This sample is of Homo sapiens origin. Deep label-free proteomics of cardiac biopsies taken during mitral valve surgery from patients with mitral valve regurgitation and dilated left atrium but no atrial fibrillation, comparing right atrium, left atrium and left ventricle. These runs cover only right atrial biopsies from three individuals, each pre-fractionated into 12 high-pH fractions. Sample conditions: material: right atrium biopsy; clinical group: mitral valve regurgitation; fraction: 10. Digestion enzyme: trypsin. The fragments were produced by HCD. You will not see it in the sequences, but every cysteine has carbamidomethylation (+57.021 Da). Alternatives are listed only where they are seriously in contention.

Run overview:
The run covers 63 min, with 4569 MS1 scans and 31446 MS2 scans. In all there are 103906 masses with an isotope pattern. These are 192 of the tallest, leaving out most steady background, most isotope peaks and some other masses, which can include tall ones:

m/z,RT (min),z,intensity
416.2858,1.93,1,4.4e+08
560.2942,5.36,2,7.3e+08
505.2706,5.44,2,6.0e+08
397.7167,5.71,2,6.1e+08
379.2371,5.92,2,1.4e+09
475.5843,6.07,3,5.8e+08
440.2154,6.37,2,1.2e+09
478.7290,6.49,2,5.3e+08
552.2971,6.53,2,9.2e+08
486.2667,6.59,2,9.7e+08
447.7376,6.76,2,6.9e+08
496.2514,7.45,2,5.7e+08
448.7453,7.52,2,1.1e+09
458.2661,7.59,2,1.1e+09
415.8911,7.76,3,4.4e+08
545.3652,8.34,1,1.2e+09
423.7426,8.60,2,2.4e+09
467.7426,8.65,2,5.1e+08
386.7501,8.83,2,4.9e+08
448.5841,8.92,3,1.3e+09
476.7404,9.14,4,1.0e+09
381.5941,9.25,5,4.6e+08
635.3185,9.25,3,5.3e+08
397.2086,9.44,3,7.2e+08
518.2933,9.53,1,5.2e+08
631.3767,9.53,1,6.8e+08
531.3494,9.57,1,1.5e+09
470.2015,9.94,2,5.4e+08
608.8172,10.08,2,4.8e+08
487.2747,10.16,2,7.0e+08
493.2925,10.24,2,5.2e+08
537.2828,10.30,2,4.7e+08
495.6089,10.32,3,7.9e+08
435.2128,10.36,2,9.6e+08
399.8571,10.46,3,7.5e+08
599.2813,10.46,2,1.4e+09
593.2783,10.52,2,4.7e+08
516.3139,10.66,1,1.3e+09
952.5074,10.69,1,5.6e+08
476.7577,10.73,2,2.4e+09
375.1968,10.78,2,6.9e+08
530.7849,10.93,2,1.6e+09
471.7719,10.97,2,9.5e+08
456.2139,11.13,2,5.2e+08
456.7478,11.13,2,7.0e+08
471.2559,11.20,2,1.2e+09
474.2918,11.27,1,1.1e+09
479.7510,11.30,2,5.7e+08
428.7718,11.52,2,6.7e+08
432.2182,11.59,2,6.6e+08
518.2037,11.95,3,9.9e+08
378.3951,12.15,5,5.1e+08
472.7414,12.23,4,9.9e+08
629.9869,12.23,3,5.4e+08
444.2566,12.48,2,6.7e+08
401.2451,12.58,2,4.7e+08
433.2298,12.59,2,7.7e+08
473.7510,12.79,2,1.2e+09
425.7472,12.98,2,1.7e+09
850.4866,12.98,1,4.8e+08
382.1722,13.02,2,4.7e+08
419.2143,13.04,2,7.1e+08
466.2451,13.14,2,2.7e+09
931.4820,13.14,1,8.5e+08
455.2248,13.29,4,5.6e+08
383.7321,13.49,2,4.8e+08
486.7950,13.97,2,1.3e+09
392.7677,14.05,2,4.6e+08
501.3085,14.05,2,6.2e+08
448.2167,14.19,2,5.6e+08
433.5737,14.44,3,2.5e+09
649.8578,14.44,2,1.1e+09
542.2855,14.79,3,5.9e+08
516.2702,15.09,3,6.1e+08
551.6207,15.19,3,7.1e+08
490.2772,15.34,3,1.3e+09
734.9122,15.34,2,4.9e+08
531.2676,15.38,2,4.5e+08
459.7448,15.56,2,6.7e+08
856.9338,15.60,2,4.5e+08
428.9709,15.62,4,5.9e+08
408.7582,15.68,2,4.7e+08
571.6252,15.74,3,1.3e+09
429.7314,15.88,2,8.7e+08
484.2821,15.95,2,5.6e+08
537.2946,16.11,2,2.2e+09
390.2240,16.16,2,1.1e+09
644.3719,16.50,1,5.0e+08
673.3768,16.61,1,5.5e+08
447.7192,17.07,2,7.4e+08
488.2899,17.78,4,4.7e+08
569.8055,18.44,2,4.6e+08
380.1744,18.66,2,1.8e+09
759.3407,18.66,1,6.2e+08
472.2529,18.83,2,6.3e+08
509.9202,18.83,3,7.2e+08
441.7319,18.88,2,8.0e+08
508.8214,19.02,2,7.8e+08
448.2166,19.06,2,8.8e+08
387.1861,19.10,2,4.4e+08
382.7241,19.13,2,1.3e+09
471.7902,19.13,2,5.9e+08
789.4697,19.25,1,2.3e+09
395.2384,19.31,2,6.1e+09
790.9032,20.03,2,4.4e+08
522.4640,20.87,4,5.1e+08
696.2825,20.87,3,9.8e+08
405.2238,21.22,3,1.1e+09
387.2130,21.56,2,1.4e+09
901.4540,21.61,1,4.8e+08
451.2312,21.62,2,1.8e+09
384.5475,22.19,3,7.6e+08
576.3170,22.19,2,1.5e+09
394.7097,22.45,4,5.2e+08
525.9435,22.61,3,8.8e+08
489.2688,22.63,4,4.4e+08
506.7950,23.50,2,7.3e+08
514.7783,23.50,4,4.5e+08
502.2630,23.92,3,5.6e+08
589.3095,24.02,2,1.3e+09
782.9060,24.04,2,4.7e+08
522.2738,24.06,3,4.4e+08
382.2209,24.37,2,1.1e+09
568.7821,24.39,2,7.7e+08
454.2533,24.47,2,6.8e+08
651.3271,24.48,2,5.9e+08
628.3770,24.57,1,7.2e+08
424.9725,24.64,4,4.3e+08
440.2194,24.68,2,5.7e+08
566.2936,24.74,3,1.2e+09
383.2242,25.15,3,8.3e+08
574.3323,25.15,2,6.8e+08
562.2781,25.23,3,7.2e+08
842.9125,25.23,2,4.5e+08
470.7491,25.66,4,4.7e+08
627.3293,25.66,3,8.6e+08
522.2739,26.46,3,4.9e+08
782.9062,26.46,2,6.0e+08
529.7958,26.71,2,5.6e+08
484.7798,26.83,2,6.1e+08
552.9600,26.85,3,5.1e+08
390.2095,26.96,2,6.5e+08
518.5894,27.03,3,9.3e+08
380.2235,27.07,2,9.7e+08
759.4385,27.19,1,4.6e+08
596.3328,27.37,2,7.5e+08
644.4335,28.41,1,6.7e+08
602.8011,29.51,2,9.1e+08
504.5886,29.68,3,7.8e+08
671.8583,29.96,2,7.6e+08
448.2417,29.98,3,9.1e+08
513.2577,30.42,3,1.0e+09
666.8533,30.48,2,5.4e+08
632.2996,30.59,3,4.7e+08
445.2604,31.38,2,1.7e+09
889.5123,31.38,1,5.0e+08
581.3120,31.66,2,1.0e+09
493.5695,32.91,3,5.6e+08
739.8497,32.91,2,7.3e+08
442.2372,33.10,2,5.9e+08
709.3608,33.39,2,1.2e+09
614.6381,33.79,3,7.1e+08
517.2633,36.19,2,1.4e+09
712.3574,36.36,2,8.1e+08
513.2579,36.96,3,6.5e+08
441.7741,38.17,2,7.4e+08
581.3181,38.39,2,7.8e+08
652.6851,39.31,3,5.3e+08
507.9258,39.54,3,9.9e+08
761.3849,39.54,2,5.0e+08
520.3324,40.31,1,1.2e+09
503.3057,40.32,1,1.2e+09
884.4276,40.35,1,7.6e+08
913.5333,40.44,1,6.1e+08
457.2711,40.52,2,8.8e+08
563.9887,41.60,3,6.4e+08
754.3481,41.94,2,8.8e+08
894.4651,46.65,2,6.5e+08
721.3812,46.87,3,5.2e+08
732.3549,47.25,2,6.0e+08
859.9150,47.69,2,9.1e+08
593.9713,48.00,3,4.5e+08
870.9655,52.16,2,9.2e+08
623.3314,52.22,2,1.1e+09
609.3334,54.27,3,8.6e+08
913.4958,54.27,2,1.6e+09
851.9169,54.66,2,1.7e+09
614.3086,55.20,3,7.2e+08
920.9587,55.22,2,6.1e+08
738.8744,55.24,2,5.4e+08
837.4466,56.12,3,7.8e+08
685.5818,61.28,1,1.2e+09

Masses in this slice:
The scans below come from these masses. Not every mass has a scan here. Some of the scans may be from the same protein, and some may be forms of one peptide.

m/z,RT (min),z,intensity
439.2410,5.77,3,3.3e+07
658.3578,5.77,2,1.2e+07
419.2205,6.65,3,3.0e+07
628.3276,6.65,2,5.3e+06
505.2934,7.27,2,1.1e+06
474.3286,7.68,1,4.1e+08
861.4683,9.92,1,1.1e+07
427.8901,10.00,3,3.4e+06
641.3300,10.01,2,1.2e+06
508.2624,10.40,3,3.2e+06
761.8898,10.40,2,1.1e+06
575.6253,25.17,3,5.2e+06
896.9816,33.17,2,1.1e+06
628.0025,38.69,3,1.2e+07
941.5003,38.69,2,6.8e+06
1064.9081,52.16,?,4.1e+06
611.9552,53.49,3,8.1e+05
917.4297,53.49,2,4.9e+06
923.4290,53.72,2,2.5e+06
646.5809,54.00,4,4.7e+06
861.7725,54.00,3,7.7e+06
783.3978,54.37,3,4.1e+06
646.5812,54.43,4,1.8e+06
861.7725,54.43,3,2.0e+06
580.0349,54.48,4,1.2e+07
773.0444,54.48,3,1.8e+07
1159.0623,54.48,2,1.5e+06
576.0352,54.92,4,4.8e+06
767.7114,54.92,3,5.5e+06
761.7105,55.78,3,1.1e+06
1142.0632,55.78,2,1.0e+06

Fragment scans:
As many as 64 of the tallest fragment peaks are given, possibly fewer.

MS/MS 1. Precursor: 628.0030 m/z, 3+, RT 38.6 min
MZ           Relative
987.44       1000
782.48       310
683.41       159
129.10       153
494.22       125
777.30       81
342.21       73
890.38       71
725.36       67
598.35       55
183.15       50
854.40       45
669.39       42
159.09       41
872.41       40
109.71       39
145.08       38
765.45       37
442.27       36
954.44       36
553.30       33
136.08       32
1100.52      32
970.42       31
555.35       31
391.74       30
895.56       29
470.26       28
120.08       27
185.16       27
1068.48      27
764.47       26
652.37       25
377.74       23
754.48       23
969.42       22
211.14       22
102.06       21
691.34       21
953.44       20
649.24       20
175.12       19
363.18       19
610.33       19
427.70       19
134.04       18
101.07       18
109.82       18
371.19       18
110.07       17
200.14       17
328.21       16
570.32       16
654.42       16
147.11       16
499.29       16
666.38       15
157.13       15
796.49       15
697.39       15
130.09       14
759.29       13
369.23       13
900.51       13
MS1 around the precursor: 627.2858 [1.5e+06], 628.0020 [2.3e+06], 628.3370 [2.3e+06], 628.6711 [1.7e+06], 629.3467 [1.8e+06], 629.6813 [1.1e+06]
Ions assigned: 134.04 [y1 +D] | 649.24 [y5] | 777.30 [y6 +Q] | 890.38 [y7 +L] | 987.44 [y8 +P] | 494.22 [y8^2] | 1100.52 [y9 +I] | 442.27 [b4] | 555.35 [b5 +I] | 683.41 [b6 +Q] | 342.21 [b6^2] | 782.48 [b7 +V] | 391.74 [b7^2] | 895.56 [b8 +I] | 759.29 [y6-H2O] | 969.42 [y8-H2O] | 970.42 [y8-NH3] | 666.38 [b6-NH3] | 764.47 [b7-H2O] | 765.45 [b7-NH3] | 157.13 [a2] | 754.48 [a7] | 183.15 [int(IP-CO)] | 200.14 [int(AK)] | 211.14 [int(IP)] | 371.19 [int(EIQ)] | 470.26 [int(EIQV)] | 499.29 [int(KEIQ)] | 610.33 [int(PLQRD)] | 725.36 [int(PLQRDD)] | 101.07 [imm. Q] | 102.06 [imm. E]
Likeliest peptide: IAKEIQVIPLQRDDED
Confidence: high
Source protein: Inositol monophosphatase 1 (IMPA1, P29218)

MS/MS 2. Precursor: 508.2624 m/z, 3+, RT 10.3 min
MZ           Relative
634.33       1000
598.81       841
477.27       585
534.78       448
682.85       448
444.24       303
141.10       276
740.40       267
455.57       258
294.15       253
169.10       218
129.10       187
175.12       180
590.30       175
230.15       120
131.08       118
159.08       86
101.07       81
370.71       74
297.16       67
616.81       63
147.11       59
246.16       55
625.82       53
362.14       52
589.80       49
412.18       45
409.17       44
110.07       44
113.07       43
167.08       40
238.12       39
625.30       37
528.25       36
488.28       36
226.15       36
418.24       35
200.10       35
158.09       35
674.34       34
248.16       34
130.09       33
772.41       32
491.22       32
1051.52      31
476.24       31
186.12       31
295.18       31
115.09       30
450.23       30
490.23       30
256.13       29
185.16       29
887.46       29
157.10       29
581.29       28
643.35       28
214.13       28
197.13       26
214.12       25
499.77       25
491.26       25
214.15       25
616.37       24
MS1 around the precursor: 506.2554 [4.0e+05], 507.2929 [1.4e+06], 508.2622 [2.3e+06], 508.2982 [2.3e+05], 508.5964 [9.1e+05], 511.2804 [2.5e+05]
Ions assigned: 175.12 [y1 +R] | 246.16 [y2 +A] | 418.24 [y4 +TA] | 643.35 [y6 +PQ] | 740.40 [y7 +P] | 370.71 [y7^2] | 477.27 [y9^2 +GR] | 534.78 [y10^2 +D] | 598.81 [y11^2 +Q] | 634.33 [y12^2 +A] | 682.85 [y13^2 +P] | 455.57 [y13^3] | 159.08 [b2 +AS] | 256.13 [b3 +P] | 158.09 [y1-NH3] | 1051.52 [y10-NH3] | 589.80 [y11-H2O^2] | 590.30 [y11-NH3^2] | 625.82 [y12-NH3^2] | 674.34 [y13-NH3^2] | 238.12 [b3-H2O] | 131.08 [a2] | 141.10 [int(PA-CO)] | 169.10 [int(PA)] | 200.10 [int(AQ)] | 214.13 [int(GR)] | 297.16 [int(PAQ)] | 412.18 [int(PAQD)] | 625.30 [int(PAQDGR)] | 101.07 [imm. Q]
Likeliest peptide: ASPAQDGRPPQTAAR
Confidence: high
Source protein: Microtubule-associated protein tau (MAPT, P10636)

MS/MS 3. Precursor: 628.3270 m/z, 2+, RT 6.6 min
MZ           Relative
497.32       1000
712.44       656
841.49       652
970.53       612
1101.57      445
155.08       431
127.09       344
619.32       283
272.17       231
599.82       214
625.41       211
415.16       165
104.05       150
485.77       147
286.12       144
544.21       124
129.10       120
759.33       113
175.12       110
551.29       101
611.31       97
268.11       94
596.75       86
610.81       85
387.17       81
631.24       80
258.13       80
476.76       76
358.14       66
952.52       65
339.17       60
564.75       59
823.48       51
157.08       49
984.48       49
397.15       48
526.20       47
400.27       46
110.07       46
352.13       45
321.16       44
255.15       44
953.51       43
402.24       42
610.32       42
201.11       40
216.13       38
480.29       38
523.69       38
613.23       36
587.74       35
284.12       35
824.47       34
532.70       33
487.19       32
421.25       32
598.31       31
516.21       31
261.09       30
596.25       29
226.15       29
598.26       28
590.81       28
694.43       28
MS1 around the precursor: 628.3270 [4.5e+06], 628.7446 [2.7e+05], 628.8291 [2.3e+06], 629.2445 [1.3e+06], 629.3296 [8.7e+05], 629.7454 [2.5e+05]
Ions assigned: 175.12 [y1 +R] | 272.17 [y2 +P] | 400.27 [y3 +K] | 497.32 [y4 +P] | 625.41 [y5 +K] | 712.44 [y6 +S] | 841.49 [y7 +E] | 421.25 [y7^2] | 970.53 [y8 +E] | 485.77 [y8^2] | 1101.57 [y9 +M] | 551.29 [y9^2] | 599.82 [y10^2 +P] | 155.08 [b2 +GP] | 286.12 [b3 +M] | 415.16 [b4 +E] | 544.21 [b5 +E] | 631.24 [b6 +S] | 759.33 [b7 +K] | 984.48 [b9 +PK] | 255.15 [y2-NH3] | 480.29 [y4-NH3] | 694.43 [y6-H2O] | 823.48 [y7-H2O] | 824.47 [y7-NH3] | 952.52 [y8-H2O] | 953.51 [y8-NH3] | 476.76 [y8-H2O^2] | 590.81 [y10-H2O^2] | 268.11 [b3-H2O] | 397.15 [b4-H2O] | 526.20 [b5-H2O] | 613.23 [b6-H2O] | 127.09 [a2] | 258.13 [a3] | 387.17 [a4] | 516.21 [a5] | 619.32 [p-H2O^2] | 216.13 [int(SK)] | 226.15 [int(KP)] | 261.09 [int(ME)] | 358.14 [int(PME)] | 487.19 [int(PMEE)] | 104.05 [imm. M]
Likeliest peptide: GPMEESKPKPR
Confidence: high
Source protein: Troponin T, cardiac muscle (TNNT2, P45379)

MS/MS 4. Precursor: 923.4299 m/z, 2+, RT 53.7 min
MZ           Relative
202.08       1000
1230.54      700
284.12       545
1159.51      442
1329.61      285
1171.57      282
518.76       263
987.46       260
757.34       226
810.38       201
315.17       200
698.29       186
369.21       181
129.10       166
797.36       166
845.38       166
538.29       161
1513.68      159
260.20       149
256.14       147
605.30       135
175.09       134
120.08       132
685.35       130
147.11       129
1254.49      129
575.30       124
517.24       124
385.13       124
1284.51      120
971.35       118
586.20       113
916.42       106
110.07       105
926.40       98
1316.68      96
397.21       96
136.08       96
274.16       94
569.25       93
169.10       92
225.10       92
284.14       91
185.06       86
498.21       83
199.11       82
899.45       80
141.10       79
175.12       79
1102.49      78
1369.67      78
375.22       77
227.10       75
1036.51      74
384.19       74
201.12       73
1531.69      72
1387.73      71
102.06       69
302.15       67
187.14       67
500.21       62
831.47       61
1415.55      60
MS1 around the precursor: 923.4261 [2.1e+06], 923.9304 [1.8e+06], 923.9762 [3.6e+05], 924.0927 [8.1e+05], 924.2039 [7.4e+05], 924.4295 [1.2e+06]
Ions assigned: 147.11 [y1 +K] | 260.20 [y2 +I] | 375.22 [y3 +D] | 538.29 [y4 +Y] | 685.35 [y5 +F] | 845.38 [y6 +C] | 916.42 [y7 +A] | 987.46 [y8 +A] | 1102.49 [y9 +D] | 1159.51 [y10 +G] | 1230.54 [y11 +A] | 1329.61 [y12 +V] | 1531.69 [y13 +W(+15.99)] | 202.08 [b2 +SN] | 315.17 [b3 +I] | 517.24 [b4 +W(+15.99)] | 129.10 [y1-H2O] | 1513.68 [y13-H2O] | 757.34 [y13-H2O^2] | 185.06 [b2-NH3] | 500.21 [b4-NH3] | 274.16 [int(W(+15.99)V-CO)] | 302.15 [int(W(+15.99)V)] | 586.20 [int(CFYD)] | 120.08 [imm. F] | 136.08 [imm. Y]
Likeliest peptide: SNIW(+15.99)VAGDAACFYDIK
Confidence: fairly high
Source protein: Apoptosis-inducing factor 1, mitochondrial (AIFM1, O95831)

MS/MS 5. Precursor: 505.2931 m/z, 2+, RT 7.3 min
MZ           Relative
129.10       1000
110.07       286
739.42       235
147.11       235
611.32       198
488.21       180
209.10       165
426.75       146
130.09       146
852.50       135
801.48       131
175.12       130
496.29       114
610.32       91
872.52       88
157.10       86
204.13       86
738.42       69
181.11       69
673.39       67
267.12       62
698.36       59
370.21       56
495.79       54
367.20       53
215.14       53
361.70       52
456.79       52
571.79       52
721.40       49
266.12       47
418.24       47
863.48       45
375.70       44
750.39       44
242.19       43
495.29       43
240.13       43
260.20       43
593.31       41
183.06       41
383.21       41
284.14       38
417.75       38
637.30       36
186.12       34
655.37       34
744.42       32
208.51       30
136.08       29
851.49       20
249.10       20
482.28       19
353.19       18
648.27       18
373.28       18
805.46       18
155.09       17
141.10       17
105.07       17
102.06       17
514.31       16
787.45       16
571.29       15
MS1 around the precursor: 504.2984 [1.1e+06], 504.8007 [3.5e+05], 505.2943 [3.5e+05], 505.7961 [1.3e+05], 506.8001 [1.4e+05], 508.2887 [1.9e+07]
Ions assigned: 147.11 [y1 +K] | 260.20 [y2 +L] | 373.28 [y3 +L] | 673.39 [y6 +GQD] | 801.48 [y7 +K] | 872.52 [y8 +A] | 209.10 [b2 +HA] | 637.30 [b6] | 750.39 [b7 +L] | 375.70 [b7^2] | 863.48 [b8 +L] | 129.10 [y1-H2O] | 130.09 [y1-NH3] | 242.19 [y2-H2O] | 655.37 [y6-H2O] | 181.11 [a2] | 110.07 [imm. H]
Likeliest peptide: HAKGQDLLK
Confidence: high
Source protein: Protein 4.1 (EPB41, P11171)

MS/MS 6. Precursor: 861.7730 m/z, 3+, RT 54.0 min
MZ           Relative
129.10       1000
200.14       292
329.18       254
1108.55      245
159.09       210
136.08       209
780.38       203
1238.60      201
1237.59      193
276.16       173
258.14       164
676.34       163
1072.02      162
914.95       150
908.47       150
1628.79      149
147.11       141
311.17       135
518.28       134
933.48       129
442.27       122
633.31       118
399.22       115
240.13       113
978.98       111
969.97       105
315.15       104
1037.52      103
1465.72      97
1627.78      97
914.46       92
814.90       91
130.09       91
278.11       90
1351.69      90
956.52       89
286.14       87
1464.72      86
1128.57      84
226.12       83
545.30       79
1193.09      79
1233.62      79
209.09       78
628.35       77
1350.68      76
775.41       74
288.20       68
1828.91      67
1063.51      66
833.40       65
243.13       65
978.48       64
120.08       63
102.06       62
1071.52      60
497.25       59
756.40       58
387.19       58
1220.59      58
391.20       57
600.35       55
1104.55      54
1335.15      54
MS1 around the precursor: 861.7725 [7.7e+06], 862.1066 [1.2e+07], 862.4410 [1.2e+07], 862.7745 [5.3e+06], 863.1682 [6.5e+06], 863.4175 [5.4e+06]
Ions assigned: 147.11 [y1 +K] | 276.16 [y2 +E] | 518.28 [y4 +LQ(+0.98)] | 633.31 [y5 +D] | 780.38 [y6 +F] | 908.47 [y7 +K] | 1037.52 [y8 +E] | 1108.55 [y9 +A] | 1237.59 [y10 +E] | 1350.68 [y11 +L] | 1464.72 [y12 +N] | 1627.78 [y13 +Y] | 914.46 [y15^2 +SI] | 978.48 [y16^2 +Q] | 1071.52 [y17^2 +W] | 200.14 [b2 +AK] | 329.18 [b3 +E] | 442.27 [b4 +L] | 628.35 [b5 +W] | 756.40 [b6 +Q] | 956.52 [b8 +SI] | 1233.62 [b10 +YN] | 129.10 [y1-H2O] | 130.09 [y1-NH3] | 258.14 [y2-H2O] | 387.19 [y3-H2O] | 969.97 [y16-NH3^2] | 311.17 [b3-H2O] | 600.35 [a5] | 243.13 [int(EL)] | 278.11 [int(YN)] | 315.15 [int(WQ)] | 391.20 [int(IYN)] | 102.06 [imm. E] | 120.08 [imm. F] | 136.08 [imm. Y] | 159.09 [imm. W] | 914.95 [y15^2+i] | 978.98 [y16^2+i] | 1238.60 [y10+i] | 1351.69 [y11+i] | 1465.72 [y12+i] | 1628.79 [y13+i]
Likeliest peptide: AKELWQSIYNLEAEKFDLQ(+0.98)EK
Confidence: high
Source protein: Troponin T, cardiac muscle (TNNT2, P45379)

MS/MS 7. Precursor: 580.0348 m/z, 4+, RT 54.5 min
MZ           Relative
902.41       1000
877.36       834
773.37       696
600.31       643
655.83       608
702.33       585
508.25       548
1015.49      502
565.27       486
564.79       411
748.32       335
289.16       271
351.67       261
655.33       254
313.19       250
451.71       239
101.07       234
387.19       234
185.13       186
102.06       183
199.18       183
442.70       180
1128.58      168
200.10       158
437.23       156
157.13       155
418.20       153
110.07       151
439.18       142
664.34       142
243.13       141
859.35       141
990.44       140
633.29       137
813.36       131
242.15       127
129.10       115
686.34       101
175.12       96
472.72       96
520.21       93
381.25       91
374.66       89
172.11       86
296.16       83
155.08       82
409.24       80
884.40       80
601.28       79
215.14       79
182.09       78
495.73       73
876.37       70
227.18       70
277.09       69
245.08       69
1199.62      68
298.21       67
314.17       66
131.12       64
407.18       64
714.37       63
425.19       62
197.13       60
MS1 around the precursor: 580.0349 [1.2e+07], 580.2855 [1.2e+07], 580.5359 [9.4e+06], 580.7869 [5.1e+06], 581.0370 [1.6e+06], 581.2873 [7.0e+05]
Ions assigned: 175.12 [y1 +R] | 289.16 [y2 +N] | 418.20 [y3 +E] | 565.27 [y4 +F] | 702.33 [y5 +H] | 351.67 [y5^2] | 773.37 [y6 +A] | 387.19 [y6^2] | 902.41 [y7 +E] | 451.71 [y7^2] | 1015.49 [y8 +I] | 508.25 [y8^2] | 1128.58 [y9 +L] | 564.79 [y9^2] | 1199.62 [y10 +A] | 600.31 [y10^2] | 664.34 [y11^2 +Q] | 277.09 [b2 +M(+15.99)E] | 520.21 [b4 +KD] | 633.29 [b5 +L] | 748.32 [b6 +N(+0.98)] | 374.66 [b6^2] | 877.36 [b7 +E] | 439.18 [b7^2] | 990.44 [b8 +L] | 495.73 [b8^2] | 884.40 [y7-H2O] | 442.70 [y7-H2O^2] | 655.33 [y11-H2O^2] | 655.83 [y11-NH3^2] | 813.36 [b7-CH4SO] | 859.35 [b7-H2O] | 157.13 [int(AL-CO)] | 172.11 [int(QA-CO)] | 185.13 [int(AL)] | 199.18 [int(LI-CO)] | 200.10 [int(QA)] | 215.14 [int(EL-CO)] | 227.18 [int(LI)] | 242.15 [int(LQ)] | 243.13 [int(EL)] | 245.08 [int(N(+0.98)E)] | 296.16 [int(IEA-H2O)] | 298.21 [int(ALI)] | 313.19 [int(LQA)] | 314.17 [int(IEA)] | 101.07 [imm. Q] | 102.06 [imm. E] | 110.07 [imm. H]
Likeliest peptide: M(+15.99)EKDLN(+0.98)ELQALIEAHFENR
Confidence: high
Source protein: Troponin T, cardiac muscle (TNNT2, P45379)

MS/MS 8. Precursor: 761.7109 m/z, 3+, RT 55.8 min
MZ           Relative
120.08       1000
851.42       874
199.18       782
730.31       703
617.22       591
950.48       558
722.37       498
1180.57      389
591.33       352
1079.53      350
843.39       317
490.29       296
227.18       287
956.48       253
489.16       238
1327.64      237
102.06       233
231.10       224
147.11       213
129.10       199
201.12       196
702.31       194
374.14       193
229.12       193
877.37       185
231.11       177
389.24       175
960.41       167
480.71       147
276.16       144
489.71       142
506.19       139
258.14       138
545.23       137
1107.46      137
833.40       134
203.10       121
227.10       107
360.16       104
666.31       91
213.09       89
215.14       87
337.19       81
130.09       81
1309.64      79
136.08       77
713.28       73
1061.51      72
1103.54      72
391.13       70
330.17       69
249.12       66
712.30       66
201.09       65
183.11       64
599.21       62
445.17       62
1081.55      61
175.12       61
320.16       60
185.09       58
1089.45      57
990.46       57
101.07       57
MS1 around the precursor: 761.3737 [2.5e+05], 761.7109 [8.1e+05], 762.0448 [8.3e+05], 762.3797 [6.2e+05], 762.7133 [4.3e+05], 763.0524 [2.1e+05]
Ions assigned: 147.11 [y1 +K] | 276.16 [y2 +E] | 389.24 [y3 +L] | 490.29 [y4 +T] | 591.33 [y5 +T] | 722.37 [y6 +M] | 851.42 [y7 +E] | 950.48 [y8 +V] | 1079.53 [y9 +E] | 1180.57 [y10 +T] | 1327.64 [y11 +F] | 227.18 [b2 +LI] | 843.39 [b7] | 956.48 [b8 +I] | 1103.54 [b9 +F] | 129.10 [y1-H2O] | 130.09 [y1-NH3] | 258.14 [y2-H2O] | 833.40 [y7-H2O] | 1061.51 [y9-H2O] | 1309.64 [y11-H2O] | 199.18 [a2] | 185.09 [int(TT-H2O)] | 201.12 [int(EV-CO)] | 203.10 [int(TT)] | 213.09 [int(TE-H2O)] | 215.14 [int(TL)] | 227.10 [int(PE)] | 229.12 [int(EV)] | 231.10 [int(TE)] | 231.11 [int(FT-H2O)] | 249.12 [int(FT)] | 330.17 [int(TEV)] | 360.16 [int(VEM)] | 374.14 [int(PEM(+15.99))] | 391.13 [int(M(+15.99)DQ)] | 489.16 [int(PEM(+15.99)D)] | 617.22 [int(PEM(+15.99)DQ)] | 730.31 [int(PEM(+15.99)DQI)] | 101.07 [imm. Q] | 102.06 [imm. E] | 120.08 [imm. F]
Likeliest peptide: LIPEM(+15.99)DQIFTEVEMTTLEK
Confidence: high
Source protein: Hypoxia up-regulated protein 1 (HYOU1, Q9Y4L1)

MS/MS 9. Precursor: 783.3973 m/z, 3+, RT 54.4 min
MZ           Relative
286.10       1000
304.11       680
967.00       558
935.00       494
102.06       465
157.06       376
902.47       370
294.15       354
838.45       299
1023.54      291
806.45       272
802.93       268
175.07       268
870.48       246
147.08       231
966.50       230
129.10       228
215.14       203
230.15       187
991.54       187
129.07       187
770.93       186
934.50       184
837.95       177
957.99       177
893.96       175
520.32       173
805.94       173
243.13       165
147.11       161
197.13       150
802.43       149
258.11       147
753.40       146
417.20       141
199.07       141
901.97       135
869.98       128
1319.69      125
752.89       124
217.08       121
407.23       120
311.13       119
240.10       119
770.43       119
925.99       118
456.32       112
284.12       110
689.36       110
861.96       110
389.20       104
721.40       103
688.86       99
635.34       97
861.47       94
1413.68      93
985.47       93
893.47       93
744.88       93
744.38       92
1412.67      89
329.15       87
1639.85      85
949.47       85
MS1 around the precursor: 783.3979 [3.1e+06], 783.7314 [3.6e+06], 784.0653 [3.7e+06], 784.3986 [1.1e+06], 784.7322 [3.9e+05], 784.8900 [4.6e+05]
Ions assigned: 147.11 [y1 +K] | 294.15 [y2 +M(+15.99)] | 407.23 [y3 +L] | 520.32 [y4 +L] | 635.34 [y5 +D] | 688.86 [y12^2] | 752.89 [y13^2 +Q] | 802.43 [y14^2 +V] | 837.95 [y15^2 +A] | 901.97 [y16^2 +Q] | 966.50 [y17^2 +E] | 175.07 [b2 +SS] | 304.11 [b3 +E] | 417.20 [b4 +I] | 129.10 [y1-H2O] | 230.15 [y2-CH4SO] | 456.32 [y4-CH4SO] | 744.38 [y13-NH3^2] | 770.43 [y14-CH4SO^2] | 805.94 [y15-CH4SO^2] | 869.98 [y16-CH4SO^2] | 893.47 [y16-NH3^2] | 934.50 [y17-CH4SO^2] | 157.06 [b2-H2O] | 286.10 [b3-H2O] | 147.08 [a2] | 389.20 [a4] | 311.13 [int(EQA-H2O)] | 329.15 [int(EQA)] | 102.06 [imm. E] | 689.36 [y12^2+i] | 744.88 [y13-NH3^2+i] | 753.40 [y13^2+i] | 770.93 [y14-CH4SO^2+i] | 802.93 [y14^2+i] | 806.45 [y15-CH4SO^2+i] | 838.45 [y15^2+i] | 870.48 [y16-CH4SO^2+i]
Likeliest peptide: SSEIEQAVQSLDRNGVDLLM(+15.99)K
Confidence: high
Source protein: Actin-related protein 2/3 complex subunit 5-like protein (ARPC5L, Q9BPX5)

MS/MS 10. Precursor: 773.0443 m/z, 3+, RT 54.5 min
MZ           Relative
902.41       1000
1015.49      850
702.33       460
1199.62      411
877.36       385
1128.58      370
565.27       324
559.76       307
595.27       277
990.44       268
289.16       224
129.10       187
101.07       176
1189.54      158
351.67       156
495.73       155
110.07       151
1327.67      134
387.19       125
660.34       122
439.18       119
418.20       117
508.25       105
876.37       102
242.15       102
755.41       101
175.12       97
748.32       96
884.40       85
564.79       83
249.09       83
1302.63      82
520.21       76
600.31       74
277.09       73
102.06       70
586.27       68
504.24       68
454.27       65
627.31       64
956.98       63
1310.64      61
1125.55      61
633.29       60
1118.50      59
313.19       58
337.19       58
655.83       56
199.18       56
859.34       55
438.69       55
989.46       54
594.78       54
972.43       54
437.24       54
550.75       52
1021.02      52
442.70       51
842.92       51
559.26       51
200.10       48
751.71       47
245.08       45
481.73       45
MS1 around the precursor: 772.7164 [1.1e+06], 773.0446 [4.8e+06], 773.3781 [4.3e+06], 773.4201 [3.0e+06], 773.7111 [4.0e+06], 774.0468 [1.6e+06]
Same neutral mass as scan 7, at another charge and at about the same time. The peaks in common include scan 7's y6^2, y7, y8, y8^2, y9, y9^2, y10 and y10^2.
Ions assigned: 175.12 [y1 +R] | 289.16 [y2 +N] | 418.20 [y3 +E] | 565.27 [y4 +F] | 702.33 [y5 +H] | 351.67 [y5^2] | 387.19 [y6^2 +A] | 902.41 [y7 +E] | 1015.49 [y8 +I] | 508.25 [y8^2] | 1128.58 [y9 +L] | 564.79 [y9^2] | 1199.62 [y10 +A] | 600.31 [y10^2] | 1327.67 [y11 +Q] | 842.92 [y14^2 +N(+0.98)EL] | 956.98 [y16^2 +DL] | 1021.02 [y17^2 +K] | 277.09 [b2 +M(+15.99)E] | 520.21 [b4 +KD] | 633.29 [b5 +L] | 748.32 [b6 +N(+0.98)] | 877.36 [b7 +E] | 439.18 [b7^2] | 990.44 [b8 +L] | 495.73 [b8^2] | 1118.50 [b9 +Q] | 559.76 [b9^2] | 1189.54 [b10 +A] | 595.27 [b10^2] | 1302.63 [b11 +L] | 884.40 [y7-H2O] | 442.70 [y7-H2O^2] | 1310.64 [y11-NH3] | 655.83 [y11-NH3^2] | 859.34 [b7-H2O] | 972.43 [b8-H2O] | 550.75 [b9-H2O^2] | 1125.55 [b10-CH4SO] | 586.27 [b10-H2O^2] | 249.09 [a2] | 751.71 [p-CH4SO^3] | 200.10 [int(QA)] | 242.15 [int(LQ)] | 245.08 [int(N(+0.98)E)] | 313.19 [int(LQA)] | 101.07 [imm. Q] | 102.06 [imm. E] | 110.07 [imm. H]
Likeliest peptide: M(+15.99)EKDLN(+0.98)ELQALIEAHFENR
Confidence: high
Source protein: Troponin T, cardiac muscle (TNNT2, P45379)

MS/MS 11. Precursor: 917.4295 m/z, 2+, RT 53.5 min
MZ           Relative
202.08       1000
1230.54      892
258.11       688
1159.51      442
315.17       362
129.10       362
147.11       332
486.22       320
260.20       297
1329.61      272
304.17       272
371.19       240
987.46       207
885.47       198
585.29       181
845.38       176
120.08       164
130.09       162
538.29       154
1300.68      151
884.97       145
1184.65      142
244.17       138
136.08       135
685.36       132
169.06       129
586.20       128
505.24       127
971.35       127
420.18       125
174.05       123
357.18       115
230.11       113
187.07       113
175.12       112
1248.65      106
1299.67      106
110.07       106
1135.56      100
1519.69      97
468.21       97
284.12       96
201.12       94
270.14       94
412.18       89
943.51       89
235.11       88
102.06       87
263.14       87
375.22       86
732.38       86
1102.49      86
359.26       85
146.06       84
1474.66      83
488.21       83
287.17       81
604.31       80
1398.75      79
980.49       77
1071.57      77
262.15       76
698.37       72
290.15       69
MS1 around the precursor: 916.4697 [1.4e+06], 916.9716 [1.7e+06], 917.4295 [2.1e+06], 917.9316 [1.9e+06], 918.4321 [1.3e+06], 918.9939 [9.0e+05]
Relative to scan 4, the neutral mass is about 12.00 Da lighter. The peaks in common include scan 4's y4, y5, y6, y8, y9, y10, y11 and y12. Moved by the same mass: scan 4's b4 to 505.24, y13 to 1519.69.
Ions assigned: 147.11 [y1 +K] | 260.20 [y2 +I] | 375.22 [y3 +D] | 538.29 [y4 +Y] | 685.36 [y5 +F] | 845.38 [y6 +C] | 987.46 [y8 +AA] | 1102.49 [y9 +D] | 1159.51 [y10 +G] | 1230.54 [y11 +A] | 1329.61 [y12 +V] | 1519.69 [y13 +W(+3.99)] | 202.08 [b2 +SN] | 315.17 [b3 +I] | 505.24 [b4 +W(+3.99)] | 604.31 [b5 +V] | 129.10 [y1-H2O] | 130.09 [y1-NH3] | 488.21 [b4-NH3] | 287.17 [a3] | 187.07 [int(DA)] | 258.11 [int(DAA)] | 262.15 [int(W(+3.99)V-CO)] | 290.15 [int(W(+3.99)V)] | 304.17 [int(IW(+3.99))] | 586.20 [int(CFYD)] | 120.08 [imm. F] | 136.08 [imm. Y]
Likeliest peptide: SNIW(+3.99)VAGDAACFYDIK
Confidence: fairly high
Source protein: Apoptosis-inducing factor 1, mitochondrial (AIFM1, O95831)

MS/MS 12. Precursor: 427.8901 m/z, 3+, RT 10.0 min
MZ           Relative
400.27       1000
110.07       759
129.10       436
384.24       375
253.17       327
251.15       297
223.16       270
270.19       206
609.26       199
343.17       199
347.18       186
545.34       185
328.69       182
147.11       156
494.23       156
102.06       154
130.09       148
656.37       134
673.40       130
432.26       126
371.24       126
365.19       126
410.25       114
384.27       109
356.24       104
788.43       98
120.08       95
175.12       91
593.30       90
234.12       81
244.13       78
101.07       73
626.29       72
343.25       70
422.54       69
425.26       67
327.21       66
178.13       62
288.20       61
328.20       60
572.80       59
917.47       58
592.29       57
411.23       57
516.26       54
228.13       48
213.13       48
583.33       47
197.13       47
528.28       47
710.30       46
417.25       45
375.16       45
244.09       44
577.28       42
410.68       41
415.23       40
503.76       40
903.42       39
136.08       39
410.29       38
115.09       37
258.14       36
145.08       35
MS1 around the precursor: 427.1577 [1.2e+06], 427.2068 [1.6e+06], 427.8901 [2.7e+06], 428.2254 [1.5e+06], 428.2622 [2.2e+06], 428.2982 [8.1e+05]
Ions assigned: 147.11 [y1 +K] | 432.26 [y3 +RE] | 545.34 [y4 +L] | 673.40 [y5 +Q] | 788.43 [y6 +D] | 917.47 [y7 +E] | 516.26 [y8^2 +N] | 572.80 [y9^2 +L] | 251.15 [b2 +HL] | 365.19 [b3 +N] | 494.23 [b4 +E] | 609.26 [b5 +D] | 503.76 [b8^2 +QLR] | 129.10 [y1-H2O] | 130.09 [y1-NH3] | 258.14 [y2-H2O] | 415.23 [y3-NH3] | 656.37 [y5-NH3] | 328.20 [y5-H2O^2] | 328.69 [y5-NH3^2] | 347.18 [b3-H2O] | 223.16 [a2] | 228.13 [int(LN)] | 244.09 [int(NE)] | 270.19 [int(LR)] | 101.07 [imm. Q] | 102.06 [imm. E] | 110.07 [imm. H]
Likeliest peptide: HLNEDQLREK
Confidence: high
Source protein: Troponin T, cardiac muscle (TNNT2, P45379)

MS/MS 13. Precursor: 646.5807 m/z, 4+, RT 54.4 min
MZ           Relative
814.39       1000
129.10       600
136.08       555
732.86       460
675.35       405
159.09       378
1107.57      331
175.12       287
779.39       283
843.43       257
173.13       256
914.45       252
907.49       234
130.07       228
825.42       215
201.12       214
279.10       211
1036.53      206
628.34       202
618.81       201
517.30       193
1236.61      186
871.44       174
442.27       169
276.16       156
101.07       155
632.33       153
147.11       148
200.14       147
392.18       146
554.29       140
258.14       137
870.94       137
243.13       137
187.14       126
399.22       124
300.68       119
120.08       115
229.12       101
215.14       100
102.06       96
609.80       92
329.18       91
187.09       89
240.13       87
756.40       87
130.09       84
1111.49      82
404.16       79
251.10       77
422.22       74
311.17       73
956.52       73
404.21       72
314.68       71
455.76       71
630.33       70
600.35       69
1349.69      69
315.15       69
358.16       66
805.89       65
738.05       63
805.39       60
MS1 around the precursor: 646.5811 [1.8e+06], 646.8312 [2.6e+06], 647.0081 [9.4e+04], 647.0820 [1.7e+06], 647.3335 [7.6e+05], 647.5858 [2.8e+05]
The same neutral mass as scan 6, in a different charge state and at about the same time. A modification may sit on another residue here, which would move the fragments between the two sites. Recurring here: scan 6's b3, b4, b5, b6, b8, y1, y2 and y15^2.
Ions assigned: 147.11 [y1 +K] | 276.16 [y2 +E] | 404.21 [y3 +Q] | 517.30 [y4 +L] | 632.33 [y5 +D] | 779.39 [y6 +F] | 907.49 [y7 +K] | 1036.53 [y8 +E] | 1107.57 [y9 +A] | 554.29 [y9^2] | 1236.61 [y10 +E] | 618.81 [y10^2] | 1349.69 [y11 +L] | 675.35 [y11^2] | 732.86 [y12^2 +N(+0.98)] | 814.39 [y13^2 +Y] | 870.94 [y14^2 +I] | 914.45 [y15^2 +S] | 200.14 [b2 +AK] | 329.18 [b3 +E] | 442.27 [b4 +L] | 628.34 [b5 +W] | 314.68 [b5^2] | 756.40 [b6 +Q] | 843.43 [b7 +S] | 422.22 [b7^2] | 956.52 [b8 +I] | 129.10 [y1-H2O] | 130.09 [y1-NH3] | 258.14 [y2-H2O] | 609.80 [y10-H2O^2] | 805.39 [y13-H2O^2] | 805.89 [y13-NH3^2] | 311.17 [b3-H2O] | 825.42 [b7-H2O] | 600.35 [a5] | 173.13 [int(SI-CO)] | 201.12 [int(SI)] | 215.14 [int(EL-CO)] | 229.12 [int(N(+0.98)L)] | 243.13 [int(EL)] | 251.10 [int(YN(+0.98)-CO)] | 279.10 [int(YN(+0.98))] | 315.15 [int(WQ)] | 358.16 [int(N(+0.98)LE)] | 392.18 [int(IYN(+0.98))] | 101.07 [imm. Q] | 102.06 [imm. E] | 120.08 [imm. F] | 136.08 [imm. Y] | 159.09 [imm. W] | 871.44 [y14^2+i]
Likeliest peptide: AKELWQSIYN(+0.98)LEAEKFDLQEK
Confidence: high
Source protein: Troponin T, cardiac muscle (TNNT2, P45379)

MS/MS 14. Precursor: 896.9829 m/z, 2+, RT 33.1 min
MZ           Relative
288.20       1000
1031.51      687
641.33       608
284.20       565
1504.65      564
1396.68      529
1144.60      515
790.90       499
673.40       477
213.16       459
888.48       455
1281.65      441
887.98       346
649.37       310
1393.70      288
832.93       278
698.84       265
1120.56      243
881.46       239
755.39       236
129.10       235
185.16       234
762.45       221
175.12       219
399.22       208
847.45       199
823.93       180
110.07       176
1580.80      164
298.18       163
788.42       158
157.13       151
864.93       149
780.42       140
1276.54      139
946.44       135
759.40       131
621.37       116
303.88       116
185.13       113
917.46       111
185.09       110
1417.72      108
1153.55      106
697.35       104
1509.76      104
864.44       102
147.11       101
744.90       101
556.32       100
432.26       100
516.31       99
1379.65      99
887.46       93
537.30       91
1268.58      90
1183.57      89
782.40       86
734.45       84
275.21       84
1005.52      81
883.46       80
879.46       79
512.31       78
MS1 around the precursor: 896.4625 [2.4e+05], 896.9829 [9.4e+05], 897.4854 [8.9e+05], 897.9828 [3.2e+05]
Against scan 12, this peptide measures about 511.30 Da heavier. The peaks in common include that scan's y1, y3, y5 and y6. Moved by the same mass, divided by the ion's charge: that scan's b2 to 762.45 (b7 here), b5 to 1120.56 (b10 here), b8^2 to 759.40 (b13^2 here).
Ions assigned: 147.11 [y1 +K] | 432.26 [y3 +RE] | 673.40 [y5 +QL] | 788.42 [y6 +D] | 1031.51 [y8 +NE] | 1144.60 [y9 +L] | 1281.65 [y10 +H] | 641.33 [y10^2] | 1396.68 [y11 +D] | 698.84 [y11^2] | 1509.76 [y12 +I] | 755.39 [y12^2] | 1580.80 [y13 +A] | 790.90 [y13^2] | 847.45 [y14^2 +L] | 213.16 [b2 +VL] | 284.20 [b3 +A] | 512.31 [b5 +ID] | 649.37 [b6 +H] | 762.45 [b7 +L] | 1120.56 [b10 +NED] | 759.40 [b13^2 +QLR] | 823.93 [b14^2 +E] | 129.10 [y1-H2O] | 1379.65 [y11-NH3] | 782.40 [y13-NH3^2] | 185.16 [a2] | 621.37 [a6] | 734.45 [a7] | 887.98 [p-H2O^2] | 157.13 [int(LA-CO)] | 185.13 [int(LA)] | 110.07 [imm. H] | 888.48 [p-H2O^2+i]
Likeliest peptide: VLAIDHLNEDQLREK
Confidence: high
Source protein: Troponin T, cardiac muscle (TNNT2, P45379)

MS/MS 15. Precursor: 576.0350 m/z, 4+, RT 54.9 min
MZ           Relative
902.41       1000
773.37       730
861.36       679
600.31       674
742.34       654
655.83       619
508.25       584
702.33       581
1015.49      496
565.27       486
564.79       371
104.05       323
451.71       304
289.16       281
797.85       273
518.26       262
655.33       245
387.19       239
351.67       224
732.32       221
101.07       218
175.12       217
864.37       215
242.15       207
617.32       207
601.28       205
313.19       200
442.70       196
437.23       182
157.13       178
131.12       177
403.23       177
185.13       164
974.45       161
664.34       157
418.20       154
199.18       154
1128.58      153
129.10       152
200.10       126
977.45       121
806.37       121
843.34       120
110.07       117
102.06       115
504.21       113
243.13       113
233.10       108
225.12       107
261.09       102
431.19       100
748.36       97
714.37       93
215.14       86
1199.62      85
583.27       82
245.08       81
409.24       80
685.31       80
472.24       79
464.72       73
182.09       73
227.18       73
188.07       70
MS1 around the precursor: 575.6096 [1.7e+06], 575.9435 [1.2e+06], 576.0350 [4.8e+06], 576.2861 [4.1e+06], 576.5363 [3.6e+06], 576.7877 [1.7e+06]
Against scan 7, the neutral mass is about 16.00 Da lighter. Recurring here: scan 7's y7^2, y8, y8^2, y9, y9^2, y10, y10^2 and y11^2. Shifted by that mass, divided by the ion's charge: scan 7's b2 to 261.09, b4 to 504.21, b6 to 732.32, b7 to 861.36, b7^2 to 431.19.
Ions assigned: 175.12 [y1 +R] | 289.16 [y2 +N] | 418.20 [y3 +E] | 565.27 [y4 +F] | 702.33 [y5 +H] | 351.67 [y5^2] | 773.37 [y6 +A] | 387.19 [y6^2] | 902.41 [y7 +E] | 451.71 [y7^2] | 1015.49 [y8 +I] | 508.25 [y8^2] | 1128.58 [y9 +L] | 564.79 [y9^2] | 1199.62 [y10 +A] | 600.31 [y10^2] | 664.34 [y11^2 +Q] | 261.09 [b2 +ME] | 504.21 [b4 +KD] | 732.32 [b6 +LN(+0.98)] | 861.36 [b7 +E] | 431.19 [b7^2] | 974.45 [b8 +L] | 685.31 [y5-NH3] | 442.70 [y7-H2O^2] | 655.33 [y11-H2O^2] | 655.83 [y11-NH3^2] | 233.10 [a2] | 157.13 [int(AL-CO)] | 185.13 [int(AL)] | 199.18 [int(LI-CO)] | 200.10 [int(QA)] | 215.14 [int(EL-CO)] | 225.12 [int(EL-H2O)] | 227.18 [int(LI)] | 242.15 [int(LQ)] | 243.13 [int(EL)] | 245.08 [int(N(+0.98)E)] | 313.19 [int(LQA)] | 472.24 [int(KDLN(+0.98))] | 101.07 [imm. Q] | 102.06 [imm. E] | 104.05 [imm. M] | 110.07 [imm. H]
Likeliest peptide: MEKDLN(+0.98)ELQALIEAHFENR
Confidence: high
Source protein: Troponin T, cardiac muscle (TNNT2, P45379)

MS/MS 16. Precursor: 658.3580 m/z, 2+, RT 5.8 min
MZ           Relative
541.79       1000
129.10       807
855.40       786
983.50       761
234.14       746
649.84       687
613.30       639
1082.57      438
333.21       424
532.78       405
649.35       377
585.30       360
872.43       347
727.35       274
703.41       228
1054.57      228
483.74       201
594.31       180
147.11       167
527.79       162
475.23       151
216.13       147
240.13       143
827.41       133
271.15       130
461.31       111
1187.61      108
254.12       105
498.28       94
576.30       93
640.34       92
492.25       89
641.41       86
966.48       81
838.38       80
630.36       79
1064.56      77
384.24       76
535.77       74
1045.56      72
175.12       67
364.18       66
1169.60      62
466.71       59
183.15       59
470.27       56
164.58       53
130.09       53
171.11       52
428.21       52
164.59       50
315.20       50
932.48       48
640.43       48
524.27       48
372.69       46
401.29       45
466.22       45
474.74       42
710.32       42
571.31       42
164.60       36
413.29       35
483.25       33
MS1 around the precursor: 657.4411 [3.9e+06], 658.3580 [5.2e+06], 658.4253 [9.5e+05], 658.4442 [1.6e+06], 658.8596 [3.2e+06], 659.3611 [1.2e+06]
Ions assigned: 147.11 [y1 +K] | 234.14 [y2 +S] | 333.21 [y3 +V] | 461.31 [y4 +K] | 703.41 [y6 +NQ] | 932.48 [y8 +ND] | 1045.56 [y9 +I] | 271.15 [b2 +NR] | 384.24 [b3 +I] | 498.28 [b4 +N] | 613.30 [b5 +D] | 727.35 [b6 +N] | 364.18 [b6^2] | 855.40 [b7 +Q] | 428.21 [b7^2] | 983.50 [b8 +K] | 492.25 [b8^2] | 1082.57 [b9 +V] | 541.79 [b9^2] | 1169.60 [b10 +S] | 585.30 [b10^2] | 129.10 [y1-H2O] | 130.09 [y1-NH3] | 216.13 [y2-H2O] | 315.20 [y3-H2O] | 254.12 [b2-NH3] | 710.32 [b6-NH3] | 838.38 [b7-NH3] | 966.48 [b8-NH3] | 483.25 [b8-H2O^2] | 483.74 [b8-NH3^2] | 1064.56 [b9-H2O] | 532.78 [b9-H2O^2] | 576.30 [b10-H2O^2] | 827.41 [a7] | 1054.57 [a9] | 649.35 [p-H2O^2] | 649.84 [p-NH3^2] | 470.27 [int(NQKV)]
Likeliest peptide: NRINDNQKVSK
Confidence: high
Source protein: Troponin T, cardiac muscle (TNNT2, P45379)

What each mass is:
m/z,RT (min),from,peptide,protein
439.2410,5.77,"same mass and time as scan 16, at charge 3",NRINDNQKVSK,TNNT2
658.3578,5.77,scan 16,NRINDNQKVSK,TNNT2
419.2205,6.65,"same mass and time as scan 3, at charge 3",GPMEESKPKPR,TNNT2
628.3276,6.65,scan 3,GPMEESKPKPR,TNNT2
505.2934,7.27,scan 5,HAKGQDLLK,EPB41
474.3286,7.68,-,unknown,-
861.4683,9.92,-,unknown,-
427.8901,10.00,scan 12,HLNEDQLREK,TNNT2
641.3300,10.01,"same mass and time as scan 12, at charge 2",HLNEDQLREK,TNNT2
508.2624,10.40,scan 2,ASPAQDGRPPQTAAR,MAPT
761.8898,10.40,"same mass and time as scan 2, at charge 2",ASPAQDGRPPQTAAR,MAPT
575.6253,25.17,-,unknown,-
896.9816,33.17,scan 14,VLAIDHLNEDQLREK,TNNT2
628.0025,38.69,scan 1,IAKEIQVIPLQRDDED,IMPA1
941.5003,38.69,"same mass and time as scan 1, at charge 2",IAKEIQVIPLQRDDED,IMPA1
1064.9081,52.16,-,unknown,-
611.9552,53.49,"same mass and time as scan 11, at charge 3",SNIW(+3.99)VAGDAACFYDIK,AIFM1
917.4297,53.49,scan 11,SNIW(+3.99)VAGDAACFYDIK,AIFM1
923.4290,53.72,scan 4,SNIW(+15.99)VAGDAACFYDIK,AIFM1
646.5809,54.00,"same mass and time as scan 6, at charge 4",AKELWQSIYNLEAEKFDLQ(+0.98)EK,TNNT2
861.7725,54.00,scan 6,AKELWQSIYNLEAEKFDLQ(+0.98)EK,TNNT2
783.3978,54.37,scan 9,SSEIEQAVQSLDRNGVDLLM(+15.99)K,ARPC5L
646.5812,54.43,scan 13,AKELWQSIYN(+0.98)LEAEKFDLQEK,TNNT2
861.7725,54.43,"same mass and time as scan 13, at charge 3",AKELWQSIYN(+0.98)LEAEKFDLQEK,TNNT2
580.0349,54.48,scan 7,M(+15.99)EKDLN(+0.98)ELQALIEAHFENR,TNNT2
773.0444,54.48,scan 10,M(+15.99)EKDLN(+0.98)ELQALIEAHFENR,TNNT2
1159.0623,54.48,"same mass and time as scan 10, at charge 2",M(+15.99)EKDLN(+0.98)ELQALIEAHFENR,TNNT2
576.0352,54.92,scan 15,MEKDLN(+0.98)ELQALIEAHFENR,TNNT2
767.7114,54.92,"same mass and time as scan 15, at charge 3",MEKDLN(+0.98)ELQALIEAHFENR,TNNT2
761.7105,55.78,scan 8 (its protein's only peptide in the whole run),LIPEM(+15.99)DQIFTEVEMTTLEK,HYOU1 (rests on one peptide)
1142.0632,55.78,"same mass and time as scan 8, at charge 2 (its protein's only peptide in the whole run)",LIPEM(+15.99)DQIFTEVEMTTLEK,HYOU1 (rests on one peptide)

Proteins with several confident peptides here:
- Scans 3, 6, 7, 10, 12, 13, 14, 15 and 16: 6 peptides of Troponin T, cardiac muscle (TNNT2, P45379). These scans cover residues 68-78, 105-123, 228-263 and 276-286 of its 298 residues.